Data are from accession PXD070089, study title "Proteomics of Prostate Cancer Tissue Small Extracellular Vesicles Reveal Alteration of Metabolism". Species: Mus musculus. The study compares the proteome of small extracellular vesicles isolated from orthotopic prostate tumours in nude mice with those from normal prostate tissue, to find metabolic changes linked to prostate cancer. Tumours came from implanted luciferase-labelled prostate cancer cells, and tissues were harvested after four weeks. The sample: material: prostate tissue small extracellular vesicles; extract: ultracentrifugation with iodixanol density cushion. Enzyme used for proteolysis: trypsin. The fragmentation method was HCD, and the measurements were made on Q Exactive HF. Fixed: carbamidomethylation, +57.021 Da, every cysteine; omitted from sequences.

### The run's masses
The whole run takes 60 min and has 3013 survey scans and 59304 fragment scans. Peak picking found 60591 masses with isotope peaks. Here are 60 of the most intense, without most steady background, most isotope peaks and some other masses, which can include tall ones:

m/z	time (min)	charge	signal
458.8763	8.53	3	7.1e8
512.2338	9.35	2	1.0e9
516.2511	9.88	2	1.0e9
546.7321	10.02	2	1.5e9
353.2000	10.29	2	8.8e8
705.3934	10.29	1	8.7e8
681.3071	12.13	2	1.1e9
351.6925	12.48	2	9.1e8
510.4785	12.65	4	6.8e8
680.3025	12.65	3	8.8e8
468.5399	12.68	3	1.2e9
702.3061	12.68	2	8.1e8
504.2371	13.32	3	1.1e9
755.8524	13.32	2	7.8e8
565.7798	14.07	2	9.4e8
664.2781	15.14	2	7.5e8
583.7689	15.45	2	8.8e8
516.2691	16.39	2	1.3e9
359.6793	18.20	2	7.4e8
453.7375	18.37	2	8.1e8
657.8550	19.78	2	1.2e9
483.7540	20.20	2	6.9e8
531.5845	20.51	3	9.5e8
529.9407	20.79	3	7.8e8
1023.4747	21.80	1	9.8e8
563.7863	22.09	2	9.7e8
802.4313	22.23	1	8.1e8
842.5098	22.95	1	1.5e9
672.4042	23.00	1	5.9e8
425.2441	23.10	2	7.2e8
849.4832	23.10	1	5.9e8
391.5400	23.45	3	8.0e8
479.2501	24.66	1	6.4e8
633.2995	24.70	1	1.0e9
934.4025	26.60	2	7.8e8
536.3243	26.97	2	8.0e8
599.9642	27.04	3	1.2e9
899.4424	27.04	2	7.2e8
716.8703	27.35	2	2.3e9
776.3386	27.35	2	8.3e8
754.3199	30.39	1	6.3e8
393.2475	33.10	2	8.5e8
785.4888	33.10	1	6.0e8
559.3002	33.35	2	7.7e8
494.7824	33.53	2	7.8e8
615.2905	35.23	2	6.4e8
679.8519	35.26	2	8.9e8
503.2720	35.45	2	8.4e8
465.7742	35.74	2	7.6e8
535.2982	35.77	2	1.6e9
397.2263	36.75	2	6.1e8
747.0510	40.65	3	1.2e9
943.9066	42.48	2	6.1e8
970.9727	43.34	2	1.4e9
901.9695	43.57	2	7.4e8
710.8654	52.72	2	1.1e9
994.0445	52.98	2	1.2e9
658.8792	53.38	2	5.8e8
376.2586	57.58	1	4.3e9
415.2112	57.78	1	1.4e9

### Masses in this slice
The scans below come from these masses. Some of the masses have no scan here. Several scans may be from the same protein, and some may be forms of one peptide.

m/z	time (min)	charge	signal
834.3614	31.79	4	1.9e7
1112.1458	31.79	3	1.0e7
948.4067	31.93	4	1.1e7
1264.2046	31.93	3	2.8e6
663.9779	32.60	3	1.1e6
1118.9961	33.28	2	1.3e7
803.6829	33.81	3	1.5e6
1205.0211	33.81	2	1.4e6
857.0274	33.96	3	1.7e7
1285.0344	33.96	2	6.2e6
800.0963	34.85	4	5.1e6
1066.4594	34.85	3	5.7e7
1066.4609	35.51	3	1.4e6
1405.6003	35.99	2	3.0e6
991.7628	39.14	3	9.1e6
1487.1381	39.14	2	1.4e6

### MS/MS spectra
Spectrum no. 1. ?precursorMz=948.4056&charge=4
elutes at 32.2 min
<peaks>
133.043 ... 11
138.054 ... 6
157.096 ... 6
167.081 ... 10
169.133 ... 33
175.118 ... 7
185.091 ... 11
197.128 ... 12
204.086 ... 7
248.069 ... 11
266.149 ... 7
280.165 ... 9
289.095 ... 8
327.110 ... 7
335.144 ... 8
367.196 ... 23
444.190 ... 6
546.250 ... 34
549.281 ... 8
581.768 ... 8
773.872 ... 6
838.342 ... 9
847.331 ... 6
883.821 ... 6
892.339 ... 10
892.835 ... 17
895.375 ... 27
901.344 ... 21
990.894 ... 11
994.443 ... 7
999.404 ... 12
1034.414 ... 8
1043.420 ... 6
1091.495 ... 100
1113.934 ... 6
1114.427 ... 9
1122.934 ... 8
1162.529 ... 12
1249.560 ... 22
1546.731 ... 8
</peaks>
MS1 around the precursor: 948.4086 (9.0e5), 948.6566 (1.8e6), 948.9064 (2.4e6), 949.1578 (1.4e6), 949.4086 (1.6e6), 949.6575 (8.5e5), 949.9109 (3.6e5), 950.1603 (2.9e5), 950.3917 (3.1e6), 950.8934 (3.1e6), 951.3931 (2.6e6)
Fragment matches: {"175.118": "y1", "549.281": "y4", "895.375": "y7", "994.443": "y8", "1091.495": "y9", "546.250": "y9^2", "1162.529": "y10", "581.768": "y10^2", "1249.560": "y11", "1546.731": "y14", "773.872": "y14^2", "289.095": "b2", "901.344": "b15^2", "999.404": "b17^2", "1122.934": "b19^2", "892.339": "b15-H2O^2", "892.835": "b15-NH3^2", "990.894": "b17-NH3^2", "1034.414": "b18-NH3^2", "1113.934": "b19-H2O^2", "1114.427": "b19-NH3^2", "157.096": "VG internal", "167.081": "PS-H2O internal", "169.133": "PV-CO internal", "185.091": "PS internal", "197.128": "PV internal", "248.069": "SC internal", "444.190": "SCPV internal", "133.043": "Imm-C(cam)"}
Candidates:
1) QCPAHSHYQLCGDSCPVSCPSLSAPVGCETICR: 0.90
From: Mucin-2 (Fcgbpl1, E9PVG8)

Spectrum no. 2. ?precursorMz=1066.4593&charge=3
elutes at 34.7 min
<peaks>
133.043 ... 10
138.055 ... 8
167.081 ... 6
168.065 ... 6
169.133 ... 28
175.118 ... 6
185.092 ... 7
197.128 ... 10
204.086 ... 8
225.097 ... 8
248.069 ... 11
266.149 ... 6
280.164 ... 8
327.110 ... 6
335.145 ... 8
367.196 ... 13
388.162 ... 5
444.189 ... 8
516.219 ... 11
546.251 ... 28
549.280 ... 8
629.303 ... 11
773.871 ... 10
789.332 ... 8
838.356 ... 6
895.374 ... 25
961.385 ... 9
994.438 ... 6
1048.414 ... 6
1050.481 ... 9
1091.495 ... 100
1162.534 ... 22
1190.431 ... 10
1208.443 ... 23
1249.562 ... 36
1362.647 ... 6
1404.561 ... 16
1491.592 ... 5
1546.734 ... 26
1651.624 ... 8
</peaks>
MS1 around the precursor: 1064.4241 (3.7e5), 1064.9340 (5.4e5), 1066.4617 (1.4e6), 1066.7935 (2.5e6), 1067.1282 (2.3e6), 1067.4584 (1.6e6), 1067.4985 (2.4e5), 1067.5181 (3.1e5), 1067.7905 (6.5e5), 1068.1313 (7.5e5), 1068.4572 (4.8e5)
Against scan 1, this peptide measures about 593.24 Da lighter. Recurring here: scan 1's y7, y8, y9, y9^2, y10, y11, y14 and y14^2.
Fragment matches: {"175.118": "y1", "335.145": "y2", "549.280": "y4", "838.356": "y6", "895.374": "y7", "994.438": "y8", "1091.495": "y9", "546.251": "y9^2", "1162.534": "y10", "1249.562": "y11", "1362.647": "y12", "1546.734": "y14", "773.871": "y14^2", "225.097": "b2", "388.162": "b3", "516.219": "b4", "629.303": "b5", "789.332": "b6", "961.385": "b8", "1048.414": "b9", "1208.443": "b10", "1404.561": "b12", "1491.592": "b13", "1651.624": "b14", "1190.431": "b10-H2O", "167.081": "PS-H2O internal", "169.133": "PV-CO internal", "185.092": "PS internal", "197.128": "PV internal", "248.069": "SC internal", "444.189": "SCPV internal", "133.043": "Imm-C(cam)"}
Candidates:
1) SHYQLCGDSCPVSCPSLSAPVGCETICR: 0.99
From: Mucin-2 (Fcgbpl1, E9PVG8)

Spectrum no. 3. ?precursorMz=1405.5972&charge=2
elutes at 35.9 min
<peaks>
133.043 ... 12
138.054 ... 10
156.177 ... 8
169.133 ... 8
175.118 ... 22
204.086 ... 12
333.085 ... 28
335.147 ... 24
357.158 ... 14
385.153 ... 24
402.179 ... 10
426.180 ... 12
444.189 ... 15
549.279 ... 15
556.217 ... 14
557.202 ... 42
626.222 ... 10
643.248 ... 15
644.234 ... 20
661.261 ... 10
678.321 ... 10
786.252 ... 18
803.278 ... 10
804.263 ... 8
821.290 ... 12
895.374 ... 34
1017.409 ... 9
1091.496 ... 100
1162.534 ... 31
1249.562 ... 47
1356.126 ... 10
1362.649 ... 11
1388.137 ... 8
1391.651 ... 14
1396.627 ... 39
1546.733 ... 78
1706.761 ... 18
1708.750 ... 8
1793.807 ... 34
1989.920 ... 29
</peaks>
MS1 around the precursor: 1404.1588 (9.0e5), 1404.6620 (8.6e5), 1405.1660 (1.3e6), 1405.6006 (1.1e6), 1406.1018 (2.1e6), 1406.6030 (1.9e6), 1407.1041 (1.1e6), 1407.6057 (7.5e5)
Against scan 2, this peptide measures about 387.18 Da lighter. The peaks in common include that scan's y2, y4, y7, y9, y10, y11, y12 and y14.
Fragment matches: {"175.118": "y1", "335.147": "y2", "549.279": "y4", "678.321": "y5", "895.374": "y7", "1091.496": "y9", "1162.534": "y10", "1249.562": "y11", "1362.649": "y12", "1546.733": "y14", "1706.761": "y15", "1793.807": "y16", "1989.920": "y18", "402.179": "b3", "661.261": "b6", "821.290": "b7", "1017.409": "b9", "385.153": "b3-NH3", "556.217": "b5-H2O", "557.202": "b5-NH3", "643.248": "b6-H2O", "644.234": "b6-NH3", "803.278": "b7-H2O", "804.263": "b7-NH3", "333.085": "CGD internal", "357.158": "CPV internal", "444.189": "SCPV internal", "133.043": "Imm-C(cam)"}
Candidates:
1) QLCGDSCPVSCPSLSAPVGCETICR: 0.90
From: Mucin-2 (Fcgbpl1, E9PVG8)

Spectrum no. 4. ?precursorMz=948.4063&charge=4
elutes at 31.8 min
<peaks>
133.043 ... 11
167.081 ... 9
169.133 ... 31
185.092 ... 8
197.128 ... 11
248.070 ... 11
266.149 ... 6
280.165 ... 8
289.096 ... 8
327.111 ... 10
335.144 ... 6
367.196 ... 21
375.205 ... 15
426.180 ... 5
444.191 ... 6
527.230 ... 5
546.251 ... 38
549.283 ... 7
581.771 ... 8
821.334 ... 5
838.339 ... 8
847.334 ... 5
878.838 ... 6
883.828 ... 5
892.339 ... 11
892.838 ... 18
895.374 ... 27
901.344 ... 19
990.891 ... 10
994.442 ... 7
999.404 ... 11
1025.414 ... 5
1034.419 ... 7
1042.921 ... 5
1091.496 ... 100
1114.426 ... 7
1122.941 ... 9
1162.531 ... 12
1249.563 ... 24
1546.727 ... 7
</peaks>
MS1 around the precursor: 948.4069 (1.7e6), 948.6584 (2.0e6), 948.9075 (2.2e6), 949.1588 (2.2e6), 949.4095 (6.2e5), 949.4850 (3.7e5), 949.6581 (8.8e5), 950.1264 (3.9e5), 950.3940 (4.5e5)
The same precursor as scan 1 and at about the same time. Shared peaks include that scan's y7, y8, y9, y9^2, y10, y10^2, y11 and y14.
Fragment matches: {"549.283": "y4", "895.374": "y7", "994.442": "y8", "1091.496": "y9", "546.251": "y9^2", "1162.531": "y10", "581.771": "y10^2", "1249.563": "y11", "1546.727": "y14", "289.096": "b2", "821.334": "b14^2", "901.344": "b15^2", "999.404": "b17^2", "1042.921": "b18^2", "1122.941": "b19^2", "892.339": "b15-H2O^2", "892.838": "b15-NH3^2", "990.891": "b17-NH3^2", "1114.426": "b19-NH3^2", "167.081": "PS-H2O internal", "169.133": "PV-CO internal", "185.092": "PS internal", "197.128": "PV internal", "248.070": "SC internal", "444.191": "SCPV internal", "133.043": "Imm-C(cam)"}
Candidates:
1) QCPAHSHYQLCGDSCPVSCPSLSAPVGCETICR: 0.90
From: Mucin-2 (Fcgbpl1, E9PVG8)

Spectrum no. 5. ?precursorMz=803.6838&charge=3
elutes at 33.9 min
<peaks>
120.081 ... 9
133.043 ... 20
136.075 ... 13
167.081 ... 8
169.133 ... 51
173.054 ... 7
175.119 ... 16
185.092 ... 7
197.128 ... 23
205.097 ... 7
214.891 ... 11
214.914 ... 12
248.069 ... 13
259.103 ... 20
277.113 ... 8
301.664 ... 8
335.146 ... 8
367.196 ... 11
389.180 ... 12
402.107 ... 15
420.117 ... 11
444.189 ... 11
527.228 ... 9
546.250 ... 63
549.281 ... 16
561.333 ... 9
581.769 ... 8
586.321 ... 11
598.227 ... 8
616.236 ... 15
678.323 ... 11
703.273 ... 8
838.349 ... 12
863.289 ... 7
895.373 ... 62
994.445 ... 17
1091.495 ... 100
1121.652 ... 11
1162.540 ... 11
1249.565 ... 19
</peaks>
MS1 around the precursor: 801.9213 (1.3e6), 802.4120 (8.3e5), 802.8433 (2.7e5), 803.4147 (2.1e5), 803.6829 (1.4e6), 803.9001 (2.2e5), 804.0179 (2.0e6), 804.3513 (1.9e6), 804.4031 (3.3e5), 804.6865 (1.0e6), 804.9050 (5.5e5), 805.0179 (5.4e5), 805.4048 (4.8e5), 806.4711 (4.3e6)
Relative to scan 3, this peptide measures about 401.15 Da lighter. The peaks in common include that scan's y1, y2, y4, y5, y7, y9, y10 and y11.
Fragment matches: {"175.119": "y1", "335.146": "y2", "549.281": "y4", "678.323": "y5", "838.349": "y6", "895.373": "y7", "994.445": "y8", "1091.495": "y9", "546.250": "y9^2", "1162.540": "y10", "581.769": "y10^2", "1249.565": "y11", "173.054": "b2", "420.117": "b4", "616.236": "b6", "703.273": "b7", "402.107": "b4-H2O", "598.227": "b6-H2O", "167.081": "PS-H2O internal", "169.133": "PV-CO internal", "185.092": "PS internal", "197.128": "PV internal", "248.069": "SC internal", "444.189": "SCPV internal", "133.043": "Imm-C(cam)"}
Candidates:
1) GDSCPVSCPSLSAPVGCETICR: 0.99
From: Mucin-2 (Fcgbpl1, E9PVG8)

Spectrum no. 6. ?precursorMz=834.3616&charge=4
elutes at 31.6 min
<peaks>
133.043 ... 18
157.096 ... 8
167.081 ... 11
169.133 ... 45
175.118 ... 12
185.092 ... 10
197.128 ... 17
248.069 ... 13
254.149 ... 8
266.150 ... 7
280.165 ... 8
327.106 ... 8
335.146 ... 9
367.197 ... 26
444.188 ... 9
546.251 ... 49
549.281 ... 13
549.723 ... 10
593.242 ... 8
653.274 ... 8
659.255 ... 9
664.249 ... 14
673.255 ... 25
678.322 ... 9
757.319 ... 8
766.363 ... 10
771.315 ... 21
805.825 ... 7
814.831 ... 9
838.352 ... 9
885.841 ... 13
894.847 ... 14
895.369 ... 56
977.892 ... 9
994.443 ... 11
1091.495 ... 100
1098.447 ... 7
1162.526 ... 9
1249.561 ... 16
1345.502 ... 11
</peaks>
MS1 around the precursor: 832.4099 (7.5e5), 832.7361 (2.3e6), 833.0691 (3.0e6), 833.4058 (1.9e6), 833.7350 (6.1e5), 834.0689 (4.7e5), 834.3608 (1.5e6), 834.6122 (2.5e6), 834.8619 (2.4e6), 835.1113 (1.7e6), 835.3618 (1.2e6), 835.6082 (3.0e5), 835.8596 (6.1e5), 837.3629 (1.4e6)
Relative to scan 2, this peptide measures about 137.06 Da heavier. The peaks in common include that scan's y4, y6, y7, y8, y9, y9^2, y10 and y11. Moved by the same mass: scan 2's b4 to 653.274 (b5 here), b5 to 766.363 (b6 here), b8 to 1098.447 (b9 here), b10 to 1345.502 (b11 here).
Fragment matches: {"175.118": "y1", "335.146": "y2", "549.281": "y4", "678.322": "y5", "838.352": "y6", "895.369": "y7", "994.443": "y8", "1091.495": "y9", "546.251": "y9^2", "1162.526": "y10", "1249.561": "y11", "653.274": "b5", "766.363": "b6", "1098.447": "b9", "549.723": "b9^2", "593.242": "b10^2", "1345.502": "b11", "673.255": "b11^2", "771.315": "b13^2", "814.831": "b14^2", "894.847": "b15^2", "664.249": "b11-H2O^2", "805.825": "b14-H2O^2", "885.841": "b15-H2O^2", "977.892": "b17-H2O^2", "157.096": "VG internal", "167.081": "PS-H2O internal", "169.133": "PV-CO internal", "185.092": "PS internal", "197.128": "PV internal", "248.069": "SC internal", "254.149": "PVG internal", "444.188": "SCPV internal", "133.043": "Imm-C(cam)"}
Candidates:
1) HSHYQLCGDSCPVSCPSLSAPVGCETICR: 0.99
From: Mucin-2 (Fcgbpl1, E9PVG8)

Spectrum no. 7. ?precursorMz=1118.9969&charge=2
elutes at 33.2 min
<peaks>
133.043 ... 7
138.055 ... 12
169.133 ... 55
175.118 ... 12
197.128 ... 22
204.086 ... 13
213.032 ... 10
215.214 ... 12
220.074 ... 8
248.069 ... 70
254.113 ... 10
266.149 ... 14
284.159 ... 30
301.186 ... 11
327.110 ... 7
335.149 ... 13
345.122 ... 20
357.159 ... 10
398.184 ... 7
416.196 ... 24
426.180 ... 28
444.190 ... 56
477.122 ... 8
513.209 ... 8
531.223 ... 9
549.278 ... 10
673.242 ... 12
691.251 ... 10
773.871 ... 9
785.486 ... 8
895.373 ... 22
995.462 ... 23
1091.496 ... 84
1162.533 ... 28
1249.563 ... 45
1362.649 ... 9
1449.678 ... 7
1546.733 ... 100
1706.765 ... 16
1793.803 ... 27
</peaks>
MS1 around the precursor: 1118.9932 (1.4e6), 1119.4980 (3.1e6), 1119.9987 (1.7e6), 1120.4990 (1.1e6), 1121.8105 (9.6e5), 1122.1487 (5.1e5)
Against scan 5, this peptide measures about 172.05 Da lighter. Shared peaks include that scan's y1, y2, y4, y7, y9, y10 and y11. Moved by the same mass: that scan's b4 to 248.069 (b2 here), b6 to 444.190 (b4 here), b7 to 531.223 (b5 here).
Fragment matches: {"175.118": "y1", "335.149": "y2", "549.278": "y4", "895.373": "y7", "1091.496": "y9", "1162.533": "y10", "1249.563": "y11", "1362.649": "y12", "1449.678": "y13", "1546.733": "y14", "773.871": "y14^2", "1706.765": "y15", "1793.803": "y16", "995.462": "y18^2", "248.069": "b2", "345.122": "b3", "444.190": "b4", "531.223": "b5", "691.251": "b6", "327.110": "b3-H2O", "426.180": "b4-H2O", "513.209": "b5-H2O", "673.242": "b6-H2O", "220.074": "a2", "416.196": "a4", "169.133": "PV-CO internal", "197.128": "PV internal", "266.149": "PVS-H2O internal", "284.159": "PVS internal", "357.159": "CPV internal", "133.043": "Imm-C(cam)"}
Candidates:
1) SCPVSCPSLSAPVGCETICR: 0.99
From: Mucin-2 (Fcgbpl1, E9PVG8)

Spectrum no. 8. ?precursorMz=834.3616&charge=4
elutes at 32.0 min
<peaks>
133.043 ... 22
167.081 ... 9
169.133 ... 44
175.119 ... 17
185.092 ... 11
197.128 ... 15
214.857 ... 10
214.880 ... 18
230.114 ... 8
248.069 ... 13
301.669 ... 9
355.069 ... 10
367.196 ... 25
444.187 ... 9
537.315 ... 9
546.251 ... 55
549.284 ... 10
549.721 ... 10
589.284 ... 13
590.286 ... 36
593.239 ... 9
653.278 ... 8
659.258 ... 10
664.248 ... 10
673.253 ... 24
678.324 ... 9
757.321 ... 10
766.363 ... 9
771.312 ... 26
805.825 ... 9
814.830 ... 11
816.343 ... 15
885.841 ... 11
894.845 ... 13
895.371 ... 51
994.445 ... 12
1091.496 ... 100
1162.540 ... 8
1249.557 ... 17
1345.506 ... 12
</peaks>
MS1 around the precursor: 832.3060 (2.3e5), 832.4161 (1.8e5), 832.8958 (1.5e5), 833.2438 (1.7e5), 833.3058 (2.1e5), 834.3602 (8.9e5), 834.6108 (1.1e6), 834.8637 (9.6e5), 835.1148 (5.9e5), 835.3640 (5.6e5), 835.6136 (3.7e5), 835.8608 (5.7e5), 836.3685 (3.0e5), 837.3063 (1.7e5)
The same precursor as scan 6 and at about the same time. Shared peaks include that scan's y4, y5, y7, y8, y9, y9^2, y10 and y11.
Fragment matches: {"175.119": "y1", "549.284": "y4", "678.324": "y5", "895.371": "y7", "994.445": "y8", "1091.496": "y9", "546.251": "y9^2", "1162.540": "y10", "1249.557": "y11", "653.278": "b5", "766.363": "b6", "549.721": "b9^2", "593.239": "b10^2", "1345.506": "b11", "673.253": "b11^2", "771.312": "b13^2", "814.830": "b14^2", "894.845": "b15^2", "664.248": "b11-H2O^2", "805.825": "b14-H2O^2", "885.841": "b15-H2O^2", "167.081": "PS-H2O internal", "169.133": "PV-CO internal", "185.092": "PS internal", "197.128": "PV internal", "248.069": "SC internal", "444.187": "SCPV internal", "133.043": "Imm-C(cam)"}
Candidates:
1) HSHYQLCGDSCPVSCPSLSAPVGCETICR: 0.99
From: Mucin-2 (Fcgbpl1, E9PVG8)

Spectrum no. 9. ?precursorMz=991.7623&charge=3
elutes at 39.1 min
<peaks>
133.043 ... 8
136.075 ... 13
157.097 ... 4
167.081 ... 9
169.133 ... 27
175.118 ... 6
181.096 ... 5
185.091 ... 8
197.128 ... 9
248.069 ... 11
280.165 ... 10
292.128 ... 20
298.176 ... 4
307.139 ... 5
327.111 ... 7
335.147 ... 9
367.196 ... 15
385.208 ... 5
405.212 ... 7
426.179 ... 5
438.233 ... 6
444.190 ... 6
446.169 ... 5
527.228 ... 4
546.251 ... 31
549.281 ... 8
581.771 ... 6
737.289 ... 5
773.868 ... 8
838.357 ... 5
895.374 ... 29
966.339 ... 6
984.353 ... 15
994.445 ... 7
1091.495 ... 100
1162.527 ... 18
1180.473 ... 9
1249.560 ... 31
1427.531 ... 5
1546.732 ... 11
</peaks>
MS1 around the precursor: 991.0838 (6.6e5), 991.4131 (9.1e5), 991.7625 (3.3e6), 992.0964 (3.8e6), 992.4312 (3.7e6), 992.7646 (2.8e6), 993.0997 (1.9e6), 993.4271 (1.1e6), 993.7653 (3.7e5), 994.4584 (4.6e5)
Against scan 3, this peptide measures about 163.09 Da heavier. Recurring here: that scan's y1, y2, y4, y7, y9, y10, y11 and y14. Shifted by that mass: that scan's b7 to 984.353 (b8 here), b9 to 1180.473 (b10 here).
Fragment matches: {"175.118": "y1", "335.147": "y2", "549.281": "y4", "838.357": "y6", "895.374": "y7", "994.445": "y8", "1091.495": "y9", "546.251": "y9^2", "1162.527": "y10", "581.771": "y10^2", "1249.560": "y11", "1546.732": "y14", "773.868": "y14^2", "292.128": "b2", "405.212": "b3", "737.289": "b6", "984.353": "b8", "1180.473": "b10", "1427.531": "b12", "966.339": "b8-H2O", "157.097": "VG internal", "167.081": "PS-H2O internal", "169.133": "PV-CO internal", "185.091": "PS internal", "197.128": "PV internal", "248.069": "SC internal", "280.165": "PSL-H2O internal", "298.176": "PSL internal", "385.208": "PSLS internal", "444.190": "SCPV internal", "446.169": "LCGD internal", "133.043": "Imm-C(cam)", "136.075": "Imm-Y"}
Candidates:
1) YQLCGDSCPVSCPSLSAPVGCETICR: 0.99
From: Mucin-2 (Fcgbpl1, E9PVG8)

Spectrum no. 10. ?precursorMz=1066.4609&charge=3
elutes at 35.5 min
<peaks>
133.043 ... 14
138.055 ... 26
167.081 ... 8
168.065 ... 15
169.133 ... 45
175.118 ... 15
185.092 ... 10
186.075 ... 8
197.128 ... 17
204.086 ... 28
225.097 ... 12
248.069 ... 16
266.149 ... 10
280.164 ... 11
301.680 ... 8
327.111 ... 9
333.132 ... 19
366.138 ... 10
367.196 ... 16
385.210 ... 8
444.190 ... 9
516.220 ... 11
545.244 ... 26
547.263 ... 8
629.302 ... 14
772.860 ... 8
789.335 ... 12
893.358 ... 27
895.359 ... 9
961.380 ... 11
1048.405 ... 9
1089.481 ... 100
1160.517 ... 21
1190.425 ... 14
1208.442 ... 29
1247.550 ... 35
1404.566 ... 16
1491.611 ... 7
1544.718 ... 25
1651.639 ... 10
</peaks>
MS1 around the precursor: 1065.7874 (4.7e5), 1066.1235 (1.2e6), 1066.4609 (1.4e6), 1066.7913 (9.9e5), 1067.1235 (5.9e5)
Same precursor as scan 2. Shared peaks include that scan's b8, b9, b10, b12, b13, b14, y1 and y7.
Fragment matches: {"175.118": "y1", "895.359": "y7", "225.097": "b2", "516.220": "b4", "629.302": "b5", "789.335": "b6", "961.380": "b8", "1048.405": "b9", "1208.442": "b10", "1404.566": "b12", "1491.611": "b13", "1651.639": "b14", "1190.425": "b10-H2O", "385.210": "PSLS internal", "444.190": "SCPV internal", "133.043": "Imm-C(cam)"}
Candidates:
1) SHYQLCGDSCPVSCPSLSAPVGCETICR: 0.90
From: Mucin-2 (Fcgbpl1, E9PVG8)

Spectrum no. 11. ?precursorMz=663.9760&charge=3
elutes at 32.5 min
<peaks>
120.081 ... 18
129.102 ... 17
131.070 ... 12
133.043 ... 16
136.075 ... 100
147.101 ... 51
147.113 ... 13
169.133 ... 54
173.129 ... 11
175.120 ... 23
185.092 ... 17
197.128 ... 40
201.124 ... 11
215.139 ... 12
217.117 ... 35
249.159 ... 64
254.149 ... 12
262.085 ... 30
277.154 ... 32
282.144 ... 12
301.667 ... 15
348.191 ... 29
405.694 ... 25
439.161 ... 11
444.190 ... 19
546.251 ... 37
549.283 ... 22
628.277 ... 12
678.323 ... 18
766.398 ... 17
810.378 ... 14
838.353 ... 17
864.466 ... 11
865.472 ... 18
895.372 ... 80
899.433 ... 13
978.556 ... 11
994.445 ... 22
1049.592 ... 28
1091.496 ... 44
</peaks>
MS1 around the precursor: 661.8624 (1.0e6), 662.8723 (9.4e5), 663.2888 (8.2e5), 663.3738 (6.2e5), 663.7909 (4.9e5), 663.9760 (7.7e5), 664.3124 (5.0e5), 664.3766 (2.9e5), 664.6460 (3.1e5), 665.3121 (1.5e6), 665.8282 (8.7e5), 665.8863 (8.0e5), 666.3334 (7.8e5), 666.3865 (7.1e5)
Relative to scan 7, this peptide measures about 247.07 Da lighter. Shared peaks include scan 7's y1, y4, y7 and y9. Shifted by that mass: that scan's b6 to 444.190 (b4 here).
Fragment matches: {"175.120": "y1", "549.283": "y4", "678.323": "y5", "838.353": "y6", "895.372": "y7", "994.445": "y8", "1091.496": "y9", "546.251": "y9^2", "197.128": "b2", "444.190": "b4", "628.277": "b6", "899.433": "b9", "810.378": "b8-H2O", "169.133": "a2", "254.149": "PVG internal", "133.043": "Imm-C(cam)"}
Candidates:
1) PVSCPSLSAPVGCETICR: 0.99
From: Mucin-2 (Fcgbpl1, E9PVG8)

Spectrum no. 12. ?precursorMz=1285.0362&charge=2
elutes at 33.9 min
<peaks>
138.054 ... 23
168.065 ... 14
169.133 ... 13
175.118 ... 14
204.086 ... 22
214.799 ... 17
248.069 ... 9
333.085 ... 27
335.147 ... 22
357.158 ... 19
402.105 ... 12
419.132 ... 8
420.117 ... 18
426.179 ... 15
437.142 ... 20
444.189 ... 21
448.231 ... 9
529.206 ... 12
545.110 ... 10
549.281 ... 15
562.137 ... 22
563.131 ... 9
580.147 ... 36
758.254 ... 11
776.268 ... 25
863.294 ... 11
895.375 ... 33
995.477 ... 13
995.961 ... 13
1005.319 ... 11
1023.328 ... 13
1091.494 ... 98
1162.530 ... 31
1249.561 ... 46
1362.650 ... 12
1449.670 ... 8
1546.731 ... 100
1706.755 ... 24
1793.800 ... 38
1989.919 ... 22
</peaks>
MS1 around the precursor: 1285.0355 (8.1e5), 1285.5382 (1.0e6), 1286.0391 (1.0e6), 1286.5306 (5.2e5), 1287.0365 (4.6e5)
Against scan 5, the neutral mass is about 160.03 Da heavier. The peaks in common include scan 5's y1, y2, y4, y7, y9, y10 and y11. Shifted by that mass: that scan's b2 to 333.085 (b3 here), b4 to 580.147 (b5 here), b6 to 776.268 (b7 here), b7 to 863.294 (b8 here).
Fragment matches: {"175.118": "y1", "335.147": "y2", "448.231": "y3", "549.281": "y4", "895.375": "y7", "1091.494": "y9", "1162.530": "y10", "1249.561": "y11", "1362.650": "y12", "1449.670": "y13", "1546.731": "y14", "1706.755": "y15", "1793.800": "y16", "1989.919": "y18", "333.085": "b3", "420.117": "b4", "580.147": "b5", "776.268": "b7", "863.294": "b8", "1023.328": "b9", "402.105": "b4-H2O", "562.137": "b5-H2O", "758.254": "b7-H2O", "1005.319": "b9-H2O", "248.069": "SC internal", "357.158": "CPV internal", "444.189": "SCPV internal"}
Candidates:
1) CGDSCPVSCPSLSAPVGCETICR: 0.99
From: Mucin-2 (Fcgbpl1, E9PVG8)

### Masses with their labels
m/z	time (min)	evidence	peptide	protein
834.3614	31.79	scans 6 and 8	HSHYQLCGDSCPVSCPSLSAPVGCETICR	Fcgbpl1
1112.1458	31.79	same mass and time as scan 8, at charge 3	HSHYQLCGDSCPVSCPSLSAPVGCETICR	Fcgbpl1
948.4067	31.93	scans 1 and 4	QCPAHSHYQLCGDSCPVSCPSLSAPVGCETICR	Fcgbpl1
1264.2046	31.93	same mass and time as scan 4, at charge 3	QCPAHSHYQLCGDSCPVSCPSLSAPVGCETICR	Fcgbpl1
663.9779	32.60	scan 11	PVSCPSLSAPVGCETICR	Fcgbpl1
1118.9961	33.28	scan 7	SCPVSCPSLSAPVGCETICR	Fcgbpl1
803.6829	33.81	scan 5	GDSCPVSCPSLSAPVGCETICR	Fcgbpl1
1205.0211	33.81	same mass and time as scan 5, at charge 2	GDSCPVSCPSLSAPVGCETICR	Fcgbpl1
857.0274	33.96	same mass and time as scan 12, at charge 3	CGDSCPVSCPSLSAPVGCETICR	Fcgbpl1
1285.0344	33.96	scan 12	CGDSCPVSCPSLSAPVGCETICR	Fcgbpl1
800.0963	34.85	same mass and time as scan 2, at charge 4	SHYQLCGDSCPVSCPSLSAPVGCETICR	Fcgbpl1
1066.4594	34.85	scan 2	SHYQLCGDSCPVSCPSLSAPVGCETICR	Fcgbpl1
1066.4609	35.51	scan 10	SHYQLCGDSCPVSCPSLSAPVGCETICR	Fcgbpl1
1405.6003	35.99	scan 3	QLCGDSCPVSCPSLSAPVGCETICR	Fcgbpl1
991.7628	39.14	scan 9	YQLCGDSCPVSCPSLSAPVGCETICR	Fcgbpl1
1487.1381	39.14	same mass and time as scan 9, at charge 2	YQLCGDSCPVSCPSLSAPVGCETICR	Fcgbpl1

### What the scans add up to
- Scans 1, 2, 3, 4, 5, 6, 7, 8, 9, 10, 11 and 12: 9 peptides of Mucin-2 (Fcgbpl1, E9PVG8). These scans cover residues 1915-1947 of its 2581 residues.